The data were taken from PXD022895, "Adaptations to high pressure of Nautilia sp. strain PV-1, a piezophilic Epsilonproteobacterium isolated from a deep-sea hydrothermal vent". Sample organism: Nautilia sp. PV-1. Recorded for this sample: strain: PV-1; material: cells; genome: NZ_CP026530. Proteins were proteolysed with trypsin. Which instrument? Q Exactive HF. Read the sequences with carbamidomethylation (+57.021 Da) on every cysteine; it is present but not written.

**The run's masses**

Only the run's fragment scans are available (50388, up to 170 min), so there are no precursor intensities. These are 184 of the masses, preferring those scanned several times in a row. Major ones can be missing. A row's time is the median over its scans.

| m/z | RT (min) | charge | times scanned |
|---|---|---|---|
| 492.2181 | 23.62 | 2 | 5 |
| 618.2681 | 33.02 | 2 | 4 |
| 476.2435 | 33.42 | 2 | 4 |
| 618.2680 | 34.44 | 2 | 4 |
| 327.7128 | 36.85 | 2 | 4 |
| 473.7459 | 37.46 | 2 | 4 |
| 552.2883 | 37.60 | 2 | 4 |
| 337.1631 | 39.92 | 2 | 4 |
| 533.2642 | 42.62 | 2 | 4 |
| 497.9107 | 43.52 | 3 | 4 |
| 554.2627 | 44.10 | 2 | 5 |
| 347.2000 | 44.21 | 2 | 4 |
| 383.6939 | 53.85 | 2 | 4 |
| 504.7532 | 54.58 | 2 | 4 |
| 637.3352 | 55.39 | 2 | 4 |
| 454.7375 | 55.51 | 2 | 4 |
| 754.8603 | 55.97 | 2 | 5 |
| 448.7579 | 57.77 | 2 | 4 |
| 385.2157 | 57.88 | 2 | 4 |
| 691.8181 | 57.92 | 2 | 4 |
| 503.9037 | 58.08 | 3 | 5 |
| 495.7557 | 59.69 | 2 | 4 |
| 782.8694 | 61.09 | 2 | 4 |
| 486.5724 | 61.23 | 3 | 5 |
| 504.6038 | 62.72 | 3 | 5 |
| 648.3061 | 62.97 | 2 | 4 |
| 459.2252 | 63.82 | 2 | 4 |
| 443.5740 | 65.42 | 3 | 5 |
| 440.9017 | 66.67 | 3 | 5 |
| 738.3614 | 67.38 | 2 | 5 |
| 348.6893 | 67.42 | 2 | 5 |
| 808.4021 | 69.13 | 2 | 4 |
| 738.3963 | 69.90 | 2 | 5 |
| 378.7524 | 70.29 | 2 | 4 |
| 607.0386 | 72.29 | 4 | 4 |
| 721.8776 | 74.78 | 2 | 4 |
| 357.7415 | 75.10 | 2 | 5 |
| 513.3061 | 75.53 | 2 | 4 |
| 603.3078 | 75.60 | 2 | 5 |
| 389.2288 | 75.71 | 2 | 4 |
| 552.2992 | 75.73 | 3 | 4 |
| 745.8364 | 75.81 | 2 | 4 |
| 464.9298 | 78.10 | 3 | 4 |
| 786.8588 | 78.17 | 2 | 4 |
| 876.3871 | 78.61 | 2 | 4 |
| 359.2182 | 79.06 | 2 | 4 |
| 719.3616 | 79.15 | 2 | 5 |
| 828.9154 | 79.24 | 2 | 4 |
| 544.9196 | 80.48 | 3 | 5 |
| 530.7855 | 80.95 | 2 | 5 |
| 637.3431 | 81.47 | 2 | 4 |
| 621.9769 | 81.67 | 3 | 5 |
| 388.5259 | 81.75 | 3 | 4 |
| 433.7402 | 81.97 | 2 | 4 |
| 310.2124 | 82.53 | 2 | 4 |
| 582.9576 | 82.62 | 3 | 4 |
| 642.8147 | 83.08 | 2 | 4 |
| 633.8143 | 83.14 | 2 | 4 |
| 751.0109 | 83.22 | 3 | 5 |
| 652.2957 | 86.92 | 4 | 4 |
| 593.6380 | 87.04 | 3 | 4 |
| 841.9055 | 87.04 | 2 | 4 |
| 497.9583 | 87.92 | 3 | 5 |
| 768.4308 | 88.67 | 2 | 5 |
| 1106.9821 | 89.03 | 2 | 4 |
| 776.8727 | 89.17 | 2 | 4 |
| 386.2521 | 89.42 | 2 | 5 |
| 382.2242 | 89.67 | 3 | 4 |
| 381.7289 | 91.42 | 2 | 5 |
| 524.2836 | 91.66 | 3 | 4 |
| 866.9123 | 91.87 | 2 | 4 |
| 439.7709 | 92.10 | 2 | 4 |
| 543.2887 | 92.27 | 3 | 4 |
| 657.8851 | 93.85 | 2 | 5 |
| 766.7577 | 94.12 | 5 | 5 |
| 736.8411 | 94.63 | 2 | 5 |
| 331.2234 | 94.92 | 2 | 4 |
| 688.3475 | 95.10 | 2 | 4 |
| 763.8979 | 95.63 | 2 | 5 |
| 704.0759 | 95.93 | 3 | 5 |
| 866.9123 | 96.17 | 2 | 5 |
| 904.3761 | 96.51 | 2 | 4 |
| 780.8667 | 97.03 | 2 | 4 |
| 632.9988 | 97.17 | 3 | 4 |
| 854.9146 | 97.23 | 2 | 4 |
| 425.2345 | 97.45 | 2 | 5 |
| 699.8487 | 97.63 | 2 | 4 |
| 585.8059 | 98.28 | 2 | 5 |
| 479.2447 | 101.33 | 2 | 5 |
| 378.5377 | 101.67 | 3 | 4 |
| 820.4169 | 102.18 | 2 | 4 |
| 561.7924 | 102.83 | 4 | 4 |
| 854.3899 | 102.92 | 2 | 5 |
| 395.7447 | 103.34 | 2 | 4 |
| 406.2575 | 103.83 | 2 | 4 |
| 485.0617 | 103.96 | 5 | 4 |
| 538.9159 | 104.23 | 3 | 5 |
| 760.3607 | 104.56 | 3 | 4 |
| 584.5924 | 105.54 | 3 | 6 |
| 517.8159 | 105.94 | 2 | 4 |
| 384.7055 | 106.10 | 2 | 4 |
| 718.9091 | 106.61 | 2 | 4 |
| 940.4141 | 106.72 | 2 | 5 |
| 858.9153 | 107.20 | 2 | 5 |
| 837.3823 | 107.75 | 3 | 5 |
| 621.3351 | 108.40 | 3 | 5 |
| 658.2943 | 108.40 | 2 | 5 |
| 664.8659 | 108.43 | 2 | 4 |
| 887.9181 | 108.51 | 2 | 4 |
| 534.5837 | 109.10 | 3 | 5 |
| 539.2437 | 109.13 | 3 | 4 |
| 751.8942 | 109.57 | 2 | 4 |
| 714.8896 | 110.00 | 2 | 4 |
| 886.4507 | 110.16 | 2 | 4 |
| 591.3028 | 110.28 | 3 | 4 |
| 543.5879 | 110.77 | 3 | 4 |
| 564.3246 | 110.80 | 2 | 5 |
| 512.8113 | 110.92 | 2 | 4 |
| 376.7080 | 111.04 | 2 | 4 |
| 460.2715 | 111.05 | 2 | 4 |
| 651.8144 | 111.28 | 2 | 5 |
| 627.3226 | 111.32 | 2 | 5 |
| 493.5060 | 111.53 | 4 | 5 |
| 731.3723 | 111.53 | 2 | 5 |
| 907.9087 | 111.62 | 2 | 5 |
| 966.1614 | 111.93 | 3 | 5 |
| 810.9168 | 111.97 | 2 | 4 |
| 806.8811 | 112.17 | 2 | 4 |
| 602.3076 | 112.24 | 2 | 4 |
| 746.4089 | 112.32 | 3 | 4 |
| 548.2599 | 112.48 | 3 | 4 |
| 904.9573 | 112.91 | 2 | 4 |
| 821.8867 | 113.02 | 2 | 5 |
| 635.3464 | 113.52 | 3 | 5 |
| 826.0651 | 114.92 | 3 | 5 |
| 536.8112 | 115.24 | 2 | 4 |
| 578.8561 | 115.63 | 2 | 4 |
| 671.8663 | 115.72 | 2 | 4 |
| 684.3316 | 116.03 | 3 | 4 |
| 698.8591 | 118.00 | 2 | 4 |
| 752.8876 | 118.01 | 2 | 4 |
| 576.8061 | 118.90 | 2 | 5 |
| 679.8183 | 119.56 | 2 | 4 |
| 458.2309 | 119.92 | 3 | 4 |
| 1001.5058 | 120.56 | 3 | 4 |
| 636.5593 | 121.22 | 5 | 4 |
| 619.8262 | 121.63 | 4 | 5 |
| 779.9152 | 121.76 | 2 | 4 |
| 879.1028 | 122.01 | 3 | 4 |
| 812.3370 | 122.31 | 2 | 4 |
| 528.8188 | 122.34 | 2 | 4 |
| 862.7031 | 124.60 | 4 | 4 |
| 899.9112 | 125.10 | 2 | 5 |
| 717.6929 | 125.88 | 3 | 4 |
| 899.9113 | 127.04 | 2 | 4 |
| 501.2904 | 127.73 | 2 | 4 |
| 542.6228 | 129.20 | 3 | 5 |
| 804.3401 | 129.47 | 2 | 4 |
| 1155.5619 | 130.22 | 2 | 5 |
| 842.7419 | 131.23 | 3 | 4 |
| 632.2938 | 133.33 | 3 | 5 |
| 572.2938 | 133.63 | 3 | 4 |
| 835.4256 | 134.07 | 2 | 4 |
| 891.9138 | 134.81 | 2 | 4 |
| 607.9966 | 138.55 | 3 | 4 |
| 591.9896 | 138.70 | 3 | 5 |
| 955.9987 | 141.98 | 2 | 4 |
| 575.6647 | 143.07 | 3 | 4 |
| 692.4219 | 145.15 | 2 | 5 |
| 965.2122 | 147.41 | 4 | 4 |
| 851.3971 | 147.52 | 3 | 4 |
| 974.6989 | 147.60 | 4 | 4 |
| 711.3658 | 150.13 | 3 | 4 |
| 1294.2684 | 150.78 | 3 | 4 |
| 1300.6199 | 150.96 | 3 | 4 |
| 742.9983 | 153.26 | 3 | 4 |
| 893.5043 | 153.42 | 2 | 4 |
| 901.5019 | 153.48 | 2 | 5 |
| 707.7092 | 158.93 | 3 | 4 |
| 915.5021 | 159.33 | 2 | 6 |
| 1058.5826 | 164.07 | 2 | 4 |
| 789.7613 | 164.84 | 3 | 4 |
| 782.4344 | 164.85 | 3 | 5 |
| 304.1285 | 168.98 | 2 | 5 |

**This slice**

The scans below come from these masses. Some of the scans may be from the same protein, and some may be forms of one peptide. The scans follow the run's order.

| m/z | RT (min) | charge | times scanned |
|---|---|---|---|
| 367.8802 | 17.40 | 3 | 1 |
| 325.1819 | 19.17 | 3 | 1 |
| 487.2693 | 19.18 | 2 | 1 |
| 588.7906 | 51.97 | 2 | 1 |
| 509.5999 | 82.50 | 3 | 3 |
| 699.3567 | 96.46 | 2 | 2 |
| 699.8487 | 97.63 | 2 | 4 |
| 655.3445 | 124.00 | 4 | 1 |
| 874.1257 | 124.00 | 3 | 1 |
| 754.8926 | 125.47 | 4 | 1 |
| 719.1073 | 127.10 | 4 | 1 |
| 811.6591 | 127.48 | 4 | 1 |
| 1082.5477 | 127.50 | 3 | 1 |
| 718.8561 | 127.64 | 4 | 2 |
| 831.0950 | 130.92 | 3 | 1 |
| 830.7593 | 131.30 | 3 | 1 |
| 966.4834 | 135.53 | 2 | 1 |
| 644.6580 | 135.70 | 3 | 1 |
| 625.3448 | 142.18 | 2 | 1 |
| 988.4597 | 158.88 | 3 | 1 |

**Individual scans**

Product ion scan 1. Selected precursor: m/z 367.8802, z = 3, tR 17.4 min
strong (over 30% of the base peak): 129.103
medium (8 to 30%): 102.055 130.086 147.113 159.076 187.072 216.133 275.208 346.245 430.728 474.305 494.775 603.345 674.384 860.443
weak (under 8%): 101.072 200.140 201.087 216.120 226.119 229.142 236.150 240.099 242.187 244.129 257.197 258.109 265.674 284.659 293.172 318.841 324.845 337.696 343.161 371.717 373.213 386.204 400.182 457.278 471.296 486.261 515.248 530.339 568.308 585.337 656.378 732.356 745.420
Ranking: {"LKDAAEQAKK": "secure, 99%"}
Peak labels: y1 +K = 147.113 | y2 +K = 275.208 | y3 +A = 346.245 | y4 +Q = 474.305 | y5 +E = 603.345 | y6 +A = 674.384 | y6²⁺ = 337.696 | y7 +A = 745.420 | y7²⁺ = 373.213 | y8 +D = 860.443 | y8²⁺ = 430.728 | y9²⁺ +K = 494.775 | b2 +LK = 242.187 | y1-H2O = 129.103 | y1-NH3 = 130.086 | y2-H2O = 257.197 | y4-NH3 = 457.278 | y4-NH3²⁺ = 229.142 | y5-H2O = 585.337 | y5-H2O²⁺ = 293.172 | y6-H2O = 656.378 | y9-NH3²⁺ = 486.261 | int DA-CO = 159.076 | int DA = 187.072 | int AK = 200.140 | int AE = 201.087 | int KD-CO = 216.133 | int EQ-H2O = 240.099 | int KD = 244.129 | int EQ = 258.109 | int KDAA = 386.204 | int AAEQ = 400.182 | Imm-Q = 101.072 | Imm-E = 102.055

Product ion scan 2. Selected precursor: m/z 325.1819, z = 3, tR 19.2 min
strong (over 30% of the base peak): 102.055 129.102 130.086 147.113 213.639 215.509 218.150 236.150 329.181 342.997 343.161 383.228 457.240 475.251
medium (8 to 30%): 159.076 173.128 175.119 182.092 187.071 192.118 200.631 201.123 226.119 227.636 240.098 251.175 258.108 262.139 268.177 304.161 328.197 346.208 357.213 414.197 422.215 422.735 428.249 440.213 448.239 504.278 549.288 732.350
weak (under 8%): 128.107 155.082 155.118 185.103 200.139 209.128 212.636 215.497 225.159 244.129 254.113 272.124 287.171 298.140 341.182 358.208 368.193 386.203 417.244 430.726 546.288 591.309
Compared with scan 1, this peptide measures about 128.09 Da lighter. The peaks in common include that scan's y1. Shifted by that mass: that scan's y3 to 218.150 (y2 here), y4 to 346.208 (y3 here), y5 to 475.251 (y4 here), y6 to 546.288 (y5 here), y8 to 732.350 (y7 here).
Ranking: {"LKDAAEQAK": "secure, 99%"}
Peak labels: y1 +K = 147.113 | y2 +A = 218.150 | y3 +Q = 346.208 | y4 +E = 475.251 | y5 +A = 546.288 | y7 +DA = 732.350 | y8²⁺ +K = 430.726 | b3 +LKD = 357.213 | b4 +A = 428.249 | y1-H2O = 129.102 | y1-NH3 = 130.086 | y2-H2O = 200.139 | y2-NH3 = 201.123 | y3-H2O = 328.197 | y3-NH3 = 329.181 | y4-H2O = 457.240 | y8-NH3²⁺ = 422.215 | b2-NH3 = 225.159 | int AAE-H2O = 254.113 | int DAA = 258.108 | int AAE = 272.124 | int KDAA = 386.203 | Imm-E = 102.055

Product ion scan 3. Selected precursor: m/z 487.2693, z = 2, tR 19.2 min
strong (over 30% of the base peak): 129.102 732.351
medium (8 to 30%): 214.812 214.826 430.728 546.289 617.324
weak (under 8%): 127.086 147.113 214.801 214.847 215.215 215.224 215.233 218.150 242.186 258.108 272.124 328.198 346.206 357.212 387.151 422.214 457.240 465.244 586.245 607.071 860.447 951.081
The same neutral mass as scan 2, at another charge and at about the same time. Shared peaks include scan 2's b3, y1, y2, y3, y5, y7 and y8²⁺.
Ranking: {"LKDAAEQAK": "secure, 99%"}
Peak labels: y1 +K = 147.113 | y2 +A = 218.150 | y3 +Q = 346.206 | y5 +AE = 546.289 | y6 +A = 617.324 | y7 +D = 732.351 | y8 +K = 860.447 | y8²⁺ = 430.728 | b2 +LK = 242.186 | b3 +D = 357.212 | y1-H2O = 129.102 | y3-H2O = 328.198 | y4-H2O = 457.240 | y8-NH3²⁺ = 422.214 | int EQ = 258.108 | int AAE = 272.124 | int DAAE = 387.151

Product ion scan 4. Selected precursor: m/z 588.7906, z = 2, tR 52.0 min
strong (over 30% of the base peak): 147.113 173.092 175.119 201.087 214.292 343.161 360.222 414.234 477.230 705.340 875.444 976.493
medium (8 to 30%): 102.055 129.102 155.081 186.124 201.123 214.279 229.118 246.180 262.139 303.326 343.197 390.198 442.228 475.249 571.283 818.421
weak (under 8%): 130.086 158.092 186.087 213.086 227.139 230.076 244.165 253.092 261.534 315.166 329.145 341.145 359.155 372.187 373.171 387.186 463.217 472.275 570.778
Ranking: {"AETGIDLSQDK": "secure, 99%"}
Peak labels: y1 +K = 147.113 | y2 +D = 262.139 | y3 +Q = 390.198 | y4 +S = 477.230 | y6 +DL = 705.340 | y7 +I = 818.421 | y8 +G = 875.444 | y9 +T = 976.493 | b2 +AE = 201.087 | b4 +TG = 359.155 | y1-H2O = 129.102 | y1-NH3 = 130.086 | y3-H2O = 372.187 | y3-NH3 = 373.171 | b4-H2O = 341.145 | a2 = 173.092 | int LS = 201.123 | int ID = 229.118 | int TGID = 387.186 | Imm-E = 102.055

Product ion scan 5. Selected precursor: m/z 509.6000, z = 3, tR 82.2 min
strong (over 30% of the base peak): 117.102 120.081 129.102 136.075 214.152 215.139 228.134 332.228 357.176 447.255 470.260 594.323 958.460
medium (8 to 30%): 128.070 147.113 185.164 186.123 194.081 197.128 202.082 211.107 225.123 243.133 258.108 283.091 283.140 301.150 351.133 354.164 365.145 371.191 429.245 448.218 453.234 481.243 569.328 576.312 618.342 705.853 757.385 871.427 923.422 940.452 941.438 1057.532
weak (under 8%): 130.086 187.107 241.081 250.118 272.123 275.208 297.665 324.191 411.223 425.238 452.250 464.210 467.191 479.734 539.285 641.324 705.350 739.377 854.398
Ranking: {"VQELVSNYFN(deam)GKK": "secure, 99%"}
Peak labels: y1 +K = 147.113 | y2 +K = 275.208 | y3 +G = 332.228 | y4 +N(deam) = 447.255 | y5 +F = 594.323 | y5²⁺ = 297.665 | y6 +Y = 757.385 | y7 +N = 871.427 | y8 +S = 958.460 | y8²⁺ = 479.734 | y9 +V = 1057.532 | b2 +VQ = 228.134 | b3 +E = 357.176 | b4 +L = 470.260 | b5 +V = 569.328 | y1-H2O = 129.102 | y1-NH3 = 130.086 | y4-H2O = 429.245 | y7-NH3 = 854.398 | y8-H2O = 940.452 | y8-NH3 = 941.438 | y11-H2O²⁺ = 641.324 | y12-H2O²⁺ = 705.350 | y12-NH3²⁺ = 705.853 | b2-NH3 = 211.107 | b4-H2O = 452.250 | b4-NH3 = 453.234 | int GK = 186.123 | int VS = 187.107 | int SN = 202.082 | int EL-CO = 215.139 | int EL-H2O = 225.123 | int EL = 243.133 | int QE = 258.108 | int VSN-H2O = 283.140 | int VSN = 301.150 | int SNY = 365.145 | int QEL = 371.191 | int FN(deam)GK = 448.218 | int VSNY = 464.210 | Imm-F = 120.081 | Imm-Y = 136.075

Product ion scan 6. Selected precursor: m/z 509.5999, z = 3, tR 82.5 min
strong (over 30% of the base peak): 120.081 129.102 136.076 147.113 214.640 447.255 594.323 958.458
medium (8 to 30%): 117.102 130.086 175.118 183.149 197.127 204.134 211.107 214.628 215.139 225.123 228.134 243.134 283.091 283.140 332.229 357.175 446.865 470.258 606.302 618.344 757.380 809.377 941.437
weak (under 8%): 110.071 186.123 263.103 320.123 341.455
Same precursor as scan 5 and at about the same time. Shared peaks include that scan's b3, b4, y1, y3, y4, y5, y6 and y8.
Ranking: {"VQELVSNYFN(deam)GKK": "secure, 98%"}
Peak labels: y1 +K = 147.113 | y3 +GK = 332.229 | y4 +N(deam) = 447.255 | y5 +F = 594.323 | y6 +Y = 757.380 | y8 +SN = 958.458 | b2 +VQ = 228.134 | b3 +E = 357.175 | b4 +L = 470.258 | y1-H2O = 129.102 | y1-NH3 = 130.086 | y8-NH3 = 941.437 | b2-NH3 = 211.107 | int GK = 186.123 | int EL-CO = 215.139 | int EL-H2O = 225.123 | int EL = 243.134 | int FN(deam) = 263.103 | int FN(deam)G = 320.123 | Imm-F = 120.081 | Imm-Y = 136.076

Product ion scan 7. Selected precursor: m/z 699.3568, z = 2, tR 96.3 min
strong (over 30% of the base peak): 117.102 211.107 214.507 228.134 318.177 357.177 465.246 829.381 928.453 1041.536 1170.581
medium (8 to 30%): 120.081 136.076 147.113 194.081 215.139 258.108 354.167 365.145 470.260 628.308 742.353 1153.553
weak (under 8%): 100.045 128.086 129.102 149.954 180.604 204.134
Relative to scan 6, the neutral mass is about 129.08 Da lighter. Shared peaks include scan 6's b2, b3, b4 and y1. Moved by the same mass: scan 6's y4 to 318.177 (y3 here), y5 to 465.246 (y4 here), y6 to 628.308 (y5 here), y8 to 829.381 (y7 here).
Ranking: {"VQELVSNYFNGK": "secure, 99%"}
Peak labels: y1 +K = 147.113 | y2 +G = 204.134 | y3 +N = 318.177 | y4 +F = 465.246 | y5 +Y = 628.308 | y6 +N = 742.353 | y7 +S = 829.381 | y8 +V = 928.453 | y9 +L = 1041.536 | y10 +E = 1170.581 | b2 +VQ = 228.134 | b3 +E = 357.177 | b4 +L = 470.260 | y1-H2O = 129.102 | y10-NH3 = 1153.553 | b2-NH3 = 211.107 | int QE = 258.108 | int SNY = 365.145 | Imm-F = 120.081 | Imm-Y = 136.076

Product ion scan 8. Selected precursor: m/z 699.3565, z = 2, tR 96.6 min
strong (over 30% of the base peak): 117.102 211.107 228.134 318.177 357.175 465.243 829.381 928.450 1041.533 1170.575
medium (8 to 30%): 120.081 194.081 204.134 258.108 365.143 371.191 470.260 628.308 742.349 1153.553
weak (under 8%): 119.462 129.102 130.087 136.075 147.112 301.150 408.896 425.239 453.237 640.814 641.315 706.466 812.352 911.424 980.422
The same precursor as scan 7 and at about the same time. The peaks in common include that scan's y3, y4, y5, y6, y7, y8, y9 and y10.
Ranking: {"VQELVSNYFNGK": "secure, 99%"}
Peak labels: y1 +K = 147.112 | y2 +G = 204.134 | y3 +N = 318.177 | y4 +F = 465.243 | y5 +Y = 628.308 | y6 +N = 742.349 | y7 +S = 829.381 | y8 +V = 928.450 | y9 +L = 1041.533 | y10 +E = 1170.575 | b2 +VQ = 228.134 | b3 +E = 357.175 | b4 +L = 470.260 | y1-H2O = 129.102 | y1-NH3 = 130.087 | y3-NH3 = 301.150 | y7-NH3 = 812.352 | y8-NH3 = 911.424 | y10-NH3 = 1153.553 | y11-H2O²⁺ = 640.814 | b2-NH3 = 211.107 | b4-NH3 = 453.237 | int QE = 258.108 | int SNY = 365.143 | int QEL = 371.191 | Imm-F = 120.081 | Imm-Y = 136.075 | y11-H2O²⁺ M+1 = 641.315

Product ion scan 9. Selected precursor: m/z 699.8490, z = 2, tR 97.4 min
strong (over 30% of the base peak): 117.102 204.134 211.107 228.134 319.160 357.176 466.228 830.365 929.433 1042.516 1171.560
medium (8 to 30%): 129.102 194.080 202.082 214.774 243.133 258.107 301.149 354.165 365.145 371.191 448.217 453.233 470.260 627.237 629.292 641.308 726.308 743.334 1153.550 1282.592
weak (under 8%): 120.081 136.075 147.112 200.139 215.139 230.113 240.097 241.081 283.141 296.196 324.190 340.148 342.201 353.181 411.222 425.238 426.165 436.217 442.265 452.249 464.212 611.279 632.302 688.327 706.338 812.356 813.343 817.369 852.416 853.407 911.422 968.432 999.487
Relative to scan 7, this peptide measures about 0.98 Da heavier. The peaks in common include scan 7's b2, b3, b4, y1 and y2. Shifted by that mass: scan 7's y3 to 319.160, y4 to 466.228, y5 to 629.292, y6 to 743.334, y7 to 830.365.
Ranking: {"VQELVSNYFN(deam)GK": "secure, 99%"}
Peak labels: y1 +K = 147.112 | y2 +G = 204.134 | y3 +N(deam) = 319.160 | y4 +F = 466.228 | y5 +Y = 629.292 | y6 +N = 743.334 | y7 +S = 830.365 | y8 +V = 929.433 | y9 +L = 1042.516 | y10 +E = 1171.560 | b2 +VQ = 228.134 | b3 +E = 357.176 | b4 +L = 470.260 | y1-H2O = 129.102 | y3-H2O = 301.149 | y4-H2O = 448.217 | y6-NH3 = 726.308 | y7-H2O = 812.356 | y7-NH3 = 813.343 | y8-H2O = 911.422 | y10-H2O = 1153.550 | y11-NH3 = 1282.592 | y11-H2O²⁺ = 641.308 | b2-NH3 = 211.107 | b3-NH3 = 340.148 | b4-H2O = 452.249 | b4-NH3 = 453.233 | a2 = 200.139 | a4 = 442.265 | int SN = 202.082 | int EL-CO = 215.139 | int QE-CO = 230.113 | int QE-H2O = 240.097 | int EL = 243.133 | int QE = 258.107 | int ELV-H2O = 324.190 | int ELV = 342.201 | int QEL-H2O = 353.181 | int SNY = 365.145 | int QEL = 371.191 | int YFN(deam) = 426.165 | int VSNY = 464.212 | Imm-F = 120.081 | Imm-Y = 136.075

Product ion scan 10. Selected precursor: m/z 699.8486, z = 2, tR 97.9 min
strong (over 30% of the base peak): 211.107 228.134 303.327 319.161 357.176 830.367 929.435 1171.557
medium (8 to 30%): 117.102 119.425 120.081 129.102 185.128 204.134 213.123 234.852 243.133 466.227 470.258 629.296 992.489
The same precursor as scan 9. Recurring here: scan 9's b4, y2, y3, y4, y5, y7, y8 and y10.
Ranking: {"VQELVSNYFN(deam)GK": "secure, 98%"}
Peak labels: y2 +GK = 204.134 | y3 +N(deam) = 319.161 | y4 +F = 466.227 | y5 +Y = 629.296 | y7 +SN = 830.367 | y8 +V = 929.435 | y10 +EL = 1171.557 | b2 +VQ = 228.134 | b3 +E = 357.176 | b4 +L = 470.258 | y1-H2O = 129.102 | b2-NH3 = 211.107 | int EL = 243.133 | Imm-F = 120.081

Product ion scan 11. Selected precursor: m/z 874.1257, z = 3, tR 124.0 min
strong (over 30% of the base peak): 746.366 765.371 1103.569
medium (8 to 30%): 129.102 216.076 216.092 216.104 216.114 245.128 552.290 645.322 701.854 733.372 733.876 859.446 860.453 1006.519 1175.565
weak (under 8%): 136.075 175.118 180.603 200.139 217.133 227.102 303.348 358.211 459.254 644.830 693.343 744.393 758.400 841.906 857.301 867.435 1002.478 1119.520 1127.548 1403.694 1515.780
Ranking: {"KELSTKEETEINLPFITADASGPK with an M+2 precursor": "probable, 90%"}
Peak labels: y5 = 459.254 | y7 +AD = 645.322 | y8 +T = 746.366 | y9 +I = 859.446 | y10 +F = 1006.519 | y11 +P = 1103.569 | y11²⁺ = 552.290 | b10 = 1175.565 | b11²⁺ +I = 644.830 | b12²⁺ +N = 701.854 | b13 +L = 1515.780 | b13²⁺ = 758.400 | y1-H2O = 129.102 | b12-NH3²⁺ = 693.343 | int PF-CO = 217.133 | int PF = 245.128 | int LPF = 358.211 | y9 M+1 = 860.453

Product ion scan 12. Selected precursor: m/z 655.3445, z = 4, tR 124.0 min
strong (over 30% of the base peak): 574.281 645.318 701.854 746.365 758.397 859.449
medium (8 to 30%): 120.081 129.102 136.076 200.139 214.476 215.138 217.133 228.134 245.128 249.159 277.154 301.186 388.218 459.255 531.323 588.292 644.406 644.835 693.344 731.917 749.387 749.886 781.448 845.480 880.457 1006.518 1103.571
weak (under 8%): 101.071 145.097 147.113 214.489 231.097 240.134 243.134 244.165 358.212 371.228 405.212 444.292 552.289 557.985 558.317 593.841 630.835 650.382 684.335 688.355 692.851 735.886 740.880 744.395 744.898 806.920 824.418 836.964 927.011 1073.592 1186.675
Ranking: {"KELSTKEETEINLPFITADASGPK": "secure, 99%"}
Peak labels: y1 +K = 147.113 | y2 +P = 244.165 | y3 +G = 301.186 | y4 +S = 388.218 | y5 +A = 459.255 | y6 +D = 574.281 | y7 +A = 645.318 | y8 +T = 746.365 | y9 +I = 859.449 | y10 +F = 1006.518 | y11 +P = 1103.571 | y11²⁺ = 552.289 | b3 +KEL = 371.228 | b10²⁺ = 588.292 | b11²⁺ +I = 644.835 | b12²⁺ +N = 701.854 | b13²⁺ +L = 758.397 | b14²⁺ +P = 806.920 | b15²⁺ +F = 880.457 | y1-H2O = 129.102 | b2-H2O = 240.134 | b12-H2O²⁺ = 692.851 | b12-NH3²⁺ = 693.344 | b13-H2O²⁺ = 749.387 | b13-NH3²⁺ = 749.886 | int IN-CO = 200.139 | int IT = 215.138 | int PF-CO = 217.133 | int IN = 228.134 | int ET = 231.097 | int EL = 243.134 | int PF = 245.128 | int LPF = 358.212 | Imm-F = 120.081

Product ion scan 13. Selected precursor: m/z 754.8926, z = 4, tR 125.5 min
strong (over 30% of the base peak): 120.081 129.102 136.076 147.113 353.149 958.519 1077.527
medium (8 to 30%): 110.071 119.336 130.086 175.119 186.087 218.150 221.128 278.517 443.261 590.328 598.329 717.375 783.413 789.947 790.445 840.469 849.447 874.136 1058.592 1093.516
Ranking: {"KSQVFSTAEDNQTAVTIHVLQGEAELAK with an M+2 precursor": "probable, 90%"}
Peak labels: y1 +K = 147.113 | y2 +A = 218.150 | y7 = 717.375 | y9 +LQ = 958.519 | y15²⁺ = 789.947 | y16²⁺ +T = 840.469 | b4 = 443.261 | b5 +F = 590.328 | b8 +STA = 849.447 | b10 +ED = 1093.516 | y1-H2O = 129.102 | y1-NH3 = 130.086 | int QG = 186.087 | Imm-H = 110.071 | Imm-F = 120.081 | y15²⁺ M+1 = 790.445

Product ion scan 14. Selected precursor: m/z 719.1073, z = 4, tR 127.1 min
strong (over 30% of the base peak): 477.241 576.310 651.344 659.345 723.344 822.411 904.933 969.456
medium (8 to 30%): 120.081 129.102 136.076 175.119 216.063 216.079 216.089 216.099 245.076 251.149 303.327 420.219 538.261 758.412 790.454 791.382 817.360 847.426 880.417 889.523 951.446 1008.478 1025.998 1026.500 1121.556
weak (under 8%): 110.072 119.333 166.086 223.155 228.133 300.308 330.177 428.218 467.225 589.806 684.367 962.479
Ranking: {"HIDTALEDAGLSKDEIDEIVMVGGSTR with an M+2 precursor": "probable, 90%"}
Peak labels: y1 +R = 175.119 | y4 +GST = 420.219 | y5 +G = 477.241 | y6 +V = 576.310 | b2 +HI = 251.149 | b4 +DT = 467.225 | b5 +A = 538.261 | b6 +L = 651.344 | a2 = 223.155 | Imm-H = 110.072

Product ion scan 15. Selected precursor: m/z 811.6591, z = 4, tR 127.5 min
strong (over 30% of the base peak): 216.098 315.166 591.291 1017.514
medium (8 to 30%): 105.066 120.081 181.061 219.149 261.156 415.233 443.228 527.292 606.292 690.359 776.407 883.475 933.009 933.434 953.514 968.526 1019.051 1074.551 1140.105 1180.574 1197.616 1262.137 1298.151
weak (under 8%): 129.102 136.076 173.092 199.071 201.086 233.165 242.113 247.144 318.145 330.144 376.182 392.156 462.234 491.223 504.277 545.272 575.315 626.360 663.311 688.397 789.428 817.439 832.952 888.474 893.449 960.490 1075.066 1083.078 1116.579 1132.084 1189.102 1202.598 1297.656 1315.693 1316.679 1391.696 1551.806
Ranking: {"SQVFSTAEDNQTAVTIHVLQGEAELAKDNK": "secure, 99%"}
Peak labels: y2 +NK = 261.156 | y3 +D = 376.182 | y4 +K = 504.277 | y5 +A = 575.315 | y6 +L = 688.397 | y7 +E = 817.439 | y8 +A = 888.474 | y9 +E = 1017.514 | y10 +G = 1074.551 | y11 +Q = 1202.598 | y12 +L = 1315.693 | y14 +HV = 1551.806 | y14²⁺ = 776.407 | y15²⁺ +I = 832.952 | y16²⁺ +T = 883.475 | y17²⁺ +V = 933.009 | y18²⁺ +A = 968.526 | y19²⁺ +T = 1019.051 | y20²⁺ +Q = 1083.078 | y21²⁺ +N = 1140.105 | y22²⁺ +D = 1197.616 | y23²⁺ +E = 1262.137 | y24²⁺ +A = 1297.656 | y26²⁺ +ST = 1391.696 | b2 +SQ = 216.098 | b3 +V = 315.166 | b4 +F = 462.234 | y1-H2O = 129.102 | y22-NH3²⁺ = 1189.102 | b2-NH3 = 199.071 | int TA = 173.092 | int AE = 201.086 | int VF-CO = 219.149 | int VF = 247.144 | Imm-F = 120.081 | y24²⁺ M+1 = 1298.151

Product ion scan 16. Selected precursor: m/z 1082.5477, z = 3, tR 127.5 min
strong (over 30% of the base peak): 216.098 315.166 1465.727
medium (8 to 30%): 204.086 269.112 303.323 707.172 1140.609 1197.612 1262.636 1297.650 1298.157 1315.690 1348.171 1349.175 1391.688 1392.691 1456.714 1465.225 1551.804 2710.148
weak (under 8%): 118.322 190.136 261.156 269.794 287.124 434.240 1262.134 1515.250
Ranking: {"SQVFSTAEDNQTAVTIHVLQGEAELAKDNK with an M+2 precursor": "probable, 90%"}
Peak labels: y2 +NK = 261.156 | y12 = 1315.690 | y14 +HV = 1551.804 | y22²⁺ = 1197.612 | y23²⁺ +E = 1262.134 | y24²⁺ +A = 1297.650 | y25²⁺ +T = 1348.171 | y26²⁺ +S = 1391.688 | y27²⁺ +F = 1465.225 | b2 +SQ = 216.098 | b3 +V = 315.166 | y27-NH3²⁺ = 1456.714 | y23²⁺ M+1 = 1262.636 | y24²⁺ M+1 = 1298.157 | y27²⁺ M+1 = 1465.727

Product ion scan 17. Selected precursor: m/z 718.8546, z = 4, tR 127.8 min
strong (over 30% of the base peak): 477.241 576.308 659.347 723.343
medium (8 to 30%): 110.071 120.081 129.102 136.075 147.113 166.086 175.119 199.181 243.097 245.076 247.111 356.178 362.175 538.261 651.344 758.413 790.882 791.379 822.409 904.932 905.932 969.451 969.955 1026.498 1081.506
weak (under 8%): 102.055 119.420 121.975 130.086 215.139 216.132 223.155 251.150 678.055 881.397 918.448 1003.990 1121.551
Ranking: {"HIDTALEDAGLSKDEIDEIVMVGGSTR with an M+1 precursor": "uncertain, 60%"}
Peak labels: y1 +R = 175.119 | y5 = 477.241 | y6 +V = 576.308 | b2 +HI = 251.150 | b5 +DTA = 538.261 | b6 +L = 651.344 | a2 = 223.155 | Imm-E = 102.055 | Imm-H = 110.071

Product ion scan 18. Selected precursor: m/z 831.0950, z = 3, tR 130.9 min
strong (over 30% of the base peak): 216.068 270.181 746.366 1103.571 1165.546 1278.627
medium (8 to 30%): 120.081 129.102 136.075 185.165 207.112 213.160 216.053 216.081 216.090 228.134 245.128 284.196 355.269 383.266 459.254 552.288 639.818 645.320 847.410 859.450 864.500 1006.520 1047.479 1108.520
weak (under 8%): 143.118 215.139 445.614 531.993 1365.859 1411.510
Ranking: {"ELSTKEETEINLPFITADASGPK with an M+1 precursor": "probable, 90%"}
Peak labels: y5 = 459.254 | y7 +AD = 645.320 | y8 +T = 746.366 | y9 +I = 859.450 | y10 +F = 1006.520 | y11 +P = 1103.571 | y11²⁺ = 552.288 | b9 = 1047.479 | y1-H2O = 129.102 | a2 = 215.139 | Imm-F = 120.081

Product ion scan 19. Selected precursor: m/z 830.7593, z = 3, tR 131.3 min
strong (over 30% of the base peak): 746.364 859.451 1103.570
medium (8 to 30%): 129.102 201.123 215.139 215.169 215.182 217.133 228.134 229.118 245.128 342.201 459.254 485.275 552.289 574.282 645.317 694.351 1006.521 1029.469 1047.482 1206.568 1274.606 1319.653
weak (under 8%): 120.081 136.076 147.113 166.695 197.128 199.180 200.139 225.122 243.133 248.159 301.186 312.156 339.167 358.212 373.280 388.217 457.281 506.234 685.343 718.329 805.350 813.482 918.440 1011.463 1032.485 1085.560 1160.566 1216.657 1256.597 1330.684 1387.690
Relative to scan 12, this peptide measures about 128.09 Da lighter. Shared peaks include that scan's y5, y6, y7, y8, y9, y10, y11 and y11²⁺. Moved by the same mass, divided by the ion's charge: scan 12's b3 to 243.133 (b2 here), b13²⁺ to 694.351 (b12²⁺ here).
Ranking: {"ELSTKEETEINLPFITADASGPK": "secure, 99%"}
Peak labels: y1 +K = 147.113 | y3 +GP = 301.186 | y4 +S = 388.217 | y5 +A = 459.254 | y6 +D = 574.282 | y7 +A = 645.317 | y8 +T = 746.364 | y9 +I = 859.451 | y10 +F = 1006.521 | y11 +P = 1103.570 | y11²⁺ = 552.289 | y12 +L = 1216.657 | b2 +EL = 243.133 | b8 = 918.440 | b9 +E = 1047.482 | b10 +I = 1160.566 | b11 +N = 1274.606 | b12 +L = 1387.690 | b12²⁺ = 694.351 | y1-H2O = 129.102 | y11-H2O = 1085.560 | b2-H2O = 225.122 | b3-H2O = 312.156 | b9-H2O = 1029.469 | b11-H2O = 1256.597 | b12-H2O²⁺ = 685.343 | a2 = 215.139 | int IN-CO = 200.139 | int LS = 201.123 | int PF-CO = 217.133 | int IN = 228.134 | int PF = 245.128 | int LPF = 358.212 | Imm-F = 120.081

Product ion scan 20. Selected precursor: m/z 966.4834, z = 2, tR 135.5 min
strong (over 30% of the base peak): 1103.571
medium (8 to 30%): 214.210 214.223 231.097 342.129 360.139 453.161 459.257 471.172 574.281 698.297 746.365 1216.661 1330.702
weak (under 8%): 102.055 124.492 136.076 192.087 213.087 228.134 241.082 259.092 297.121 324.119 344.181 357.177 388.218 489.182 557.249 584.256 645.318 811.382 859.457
Against scan 19, the neutral mass is about 558.30 Da lighter. The peaks in common include that scan's y4, y5, y6, y7, y8, y9, y11 and y12. Moved by the same mass: that scan's b8 to 360.139 (b3 here), b9 to 489.182 (b4 here).
Ranking: {"EETEINLPFITADASGPK": "secure, 99%"}
Peak labels: y4 = 388.218 | y5 +A = 459.257 | y6 +D = 574.281 | y7 +A = 645.318 | y8 +T = 746.365 | y9 +I = 859.457 | y11 +PF = 1103.571 | y12 +L = 1216.661 | y13 +N = 1330.702 | b2 +EE = 259.092 | b3 +T = 360.139 | b4 +E = 489.182 | y6-NH3 = 557.249 | b2-H2O = 241.082 | b3-H2O = 342.129 | b4-H2O = 471.172 | b5-H2O = 584.256 | b6-H2O = 698.297 | b7-H2O = 811.382 | a1 = 102.055 | a2 = 231.097 | int IN = 228.134 | int TEI = 344.181 | int EIN = 357.177

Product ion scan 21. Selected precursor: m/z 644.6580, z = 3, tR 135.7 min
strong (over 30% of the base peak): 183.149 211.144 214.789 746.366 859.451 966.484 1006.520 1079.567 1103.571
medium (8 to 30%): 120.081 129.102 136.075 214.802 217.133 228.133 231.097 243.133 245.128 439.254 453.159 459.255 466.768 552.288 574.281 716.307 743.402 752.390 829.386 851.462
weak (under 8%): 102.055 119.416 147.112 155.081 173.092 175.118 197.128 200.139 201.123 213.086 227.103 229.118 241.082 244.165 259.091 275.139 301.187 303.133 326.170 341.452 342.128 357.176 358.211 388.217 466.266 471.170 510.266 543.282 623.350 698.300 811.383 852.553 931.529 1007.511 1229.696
The same neutral mass as scan 20, at another charge and at about the same time. The peaks in common include that scan's b2, y4, y5, y6, y8, y9 and y11.
Ranking: {"EETEINLPFITADASGPK": "secure, 99%"}
Peak labels: y1 +K = 147.112 | y2 +P = 244.165 | y3 +G = 301.187 | y4 +S = 388.217 | y5 +A = 459.255 | y6 +D = 574.281 | y8 +TA = 746.366 | y9 +I = 859.451 | y10 +F = 1006.520 | y11 +P = 1103.571 | y11²⁺ = 552.288 | b2 +EE = 259.091 | b6 = 716.307 | b7 +L = 829.386 | y1-H2O = 129.102 | y11-H2O²⁺ = 543.282 | b2-H2O = 241.082 | b3-H2O = 342.128 | b4-H2O = 471.170 | b6-H2O = 698.300 | b7-H2O = 811.383 | a1 = 102.055 | a2 = 231.097 | precursor²⁺ = 966.484 | int GP = 155.081 | int TA = 173.092 | int LP-CO = 183.149 | int IN-CO = 200.139 | int LP = 211.144 | int PF-CO = 217.133 | int IN = 228.133 | int EI = 243.133 | int PF = 245.128 | int EIN = 357.176 | int LPF = 358.211 | Imm-F = 120.081

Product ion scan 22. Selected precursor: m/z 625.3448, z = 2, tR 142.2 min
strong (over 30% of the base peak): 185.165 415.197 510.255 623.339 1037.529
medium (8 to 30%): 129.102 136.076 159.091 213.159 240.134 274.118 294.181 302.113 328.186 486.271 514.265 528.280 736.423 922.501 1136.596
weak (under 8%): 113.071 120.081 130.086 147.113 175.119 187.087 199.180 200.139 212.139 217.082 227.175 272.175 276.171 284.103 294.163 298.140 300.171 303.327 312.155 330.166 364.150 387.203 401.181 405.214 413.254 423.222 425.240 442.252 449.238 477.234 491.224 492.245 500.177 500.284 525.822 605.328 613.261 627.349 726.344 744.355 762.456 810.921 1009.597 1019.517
Ranking: {"IVDWLISEFK": "secure, 99%"}
Peak labels: y1 +K = 147.113 | y2 +F = 294.181 | y3 +E = 423.222 | y4 +S = 510.255 | y5 +I = 623.339 | y6 +L = 736.423 | y7 +W = 922.501 | y8 +D = 1037.529 | y9 +V = 1136.596 | b2 +IV = 213.159 | b3 +D = 328.186 | b4 +W = 514.265 | b5 +L = 627.349 | y1-H2O = 129.102 | y1-NH3 = 130.086 | y2-H2O = 276.171 | y3-H2O = 405.214 | y4-H2O = 492.245 | y5-H2O = 605.328 | y8-H2O = 1019.517 | a2 = 185.165 | a4 = 486.271 | int LI-CO = 199.180 | int SE = 217.082 | int LI = 227.175 | int WL-CO = 272.175 | int DW-CO = 274.118 | int WL = 300.171 | int DW = 302.113 | int ISE-H2O = 312.155 | int ISE = 330.166 | int SEF = 364.150 | int VDW = 401.181 | int WLI = 413.254 | int DWL = 415.197 | int ISEF = 477.234 | int WLIS = 500.284 | int DWLI = 528.280 | Imm-F = 120.081 | Imm-W = 159.091

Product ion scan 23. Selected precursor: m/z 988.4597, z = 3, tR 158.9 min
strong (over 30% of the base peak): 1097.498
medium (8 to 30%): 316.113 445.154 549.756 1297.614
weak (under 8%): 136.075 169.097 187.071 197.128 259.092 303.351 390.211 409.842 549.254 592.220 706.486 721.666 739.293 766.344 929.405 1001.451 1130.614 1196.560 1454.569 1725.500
Ranking: {"DAEEFFGEEVTEAVITVPAYFNDSQR": "probable, 90%"}
Peak labels: y3 +SQR = 390.211 | y6 +FND = 766.344 | y7 +Y = 929.405 | y9 +PA = 1097.498 | y9²⁺ = 549.254 | y10 +V = 1196.560 | y11 +T = 1297.614 | b2 +DA = 187.071 | b3 +E = 316.113 | b4 +E = 445.154 | b5 +F = 592.220 | b6 +F = 739.293 | b13 = 1454.569 | int PA = 169.097 | int VP = 197.128 | int EE = 259.092 | Imm-Y = 136.075

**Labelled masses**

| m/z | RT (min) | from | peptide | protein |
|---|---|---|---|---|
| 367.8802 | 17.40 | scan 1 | LKDAAEQAKK | dnaK |
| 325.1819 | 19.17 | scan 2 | LKDAAEQAK | dnaK |
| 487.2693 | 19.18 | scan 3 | LKDAAEQAK | dnaK |
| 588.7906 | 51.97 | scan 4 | AETGIDLSQDK | dnaK |
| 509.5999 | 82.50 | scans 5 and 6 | VQELVSNYFN(deam)GKK | dnaK |
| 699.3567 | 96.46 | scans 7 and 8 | VQELVSNYFNGK | dnaK |
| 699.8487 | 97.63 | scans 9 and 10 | VQELVSNYFN(deam)GK | dnaK |
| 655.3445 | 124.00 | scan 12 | KELSTKEETEINLPFITADASGPK | dnaK |
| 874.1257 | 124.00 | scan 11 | KELSTKEETEINLPFITADASGPK with an M+2 precursor | dnaK |
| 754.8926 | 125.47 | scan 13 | KSQVFSTAEDNQTAVTIHVLQGEAELAK with an M+2 precursor | dnaK |
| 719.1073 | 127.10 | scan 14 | HIDTALEDAGLSKDEIDEIVMVGGSTR with an M+2 precursor | dnaK |
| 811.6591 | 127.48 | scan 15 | SQVFSTAEDNQTAVTIHVLQGEAELAKDNK | dnaK |
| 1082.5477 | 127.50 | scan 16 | SQVFSTAEDNQTAVTIHVLQGEAELAKDNK with an M+2 precursor | dnaK |
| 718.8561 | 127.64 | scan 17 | HIDTALEDAGLSKDEIDEIVMVGGSTR with an M+1 precursor (uncertain) | dnaK, if the peptide is right |
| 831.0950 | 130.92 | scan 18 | ELSTKEETEINLPFITADASGPK with an M+1 precursor | dnaK |
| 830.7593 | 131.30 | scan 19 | ELSTKEETEINLPFITADASGPK | dnaK |
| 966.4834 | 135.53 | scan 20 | EETEINLPFITADASGPK | dnaK |
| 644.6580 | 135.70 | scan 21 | EETEINLPFITADASGPK | dnaK |
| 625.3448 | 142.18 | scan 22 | IVDWLISEFK | dnaK |
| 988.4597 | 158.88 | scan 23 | DAEEFFGEEVTEAVITVPAYFNDSQR | dnaK |

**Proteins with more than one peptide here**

- Scans 1, 2, 3, 4, 5, 6, 7, 8, 9, 10, 11, 12, 13, 14, 15, 16, 18, 19, 20, 21, 22 and 23: 13 peptides of Chaperone protein DnaK (dnaK, B9L8Z0, Nautilia profundicola). These scans cover residues 125-150, 230-250, 256-288, 313-339, 343-355 and 417-447 of its 626 residues. Scan 17 may belong here too.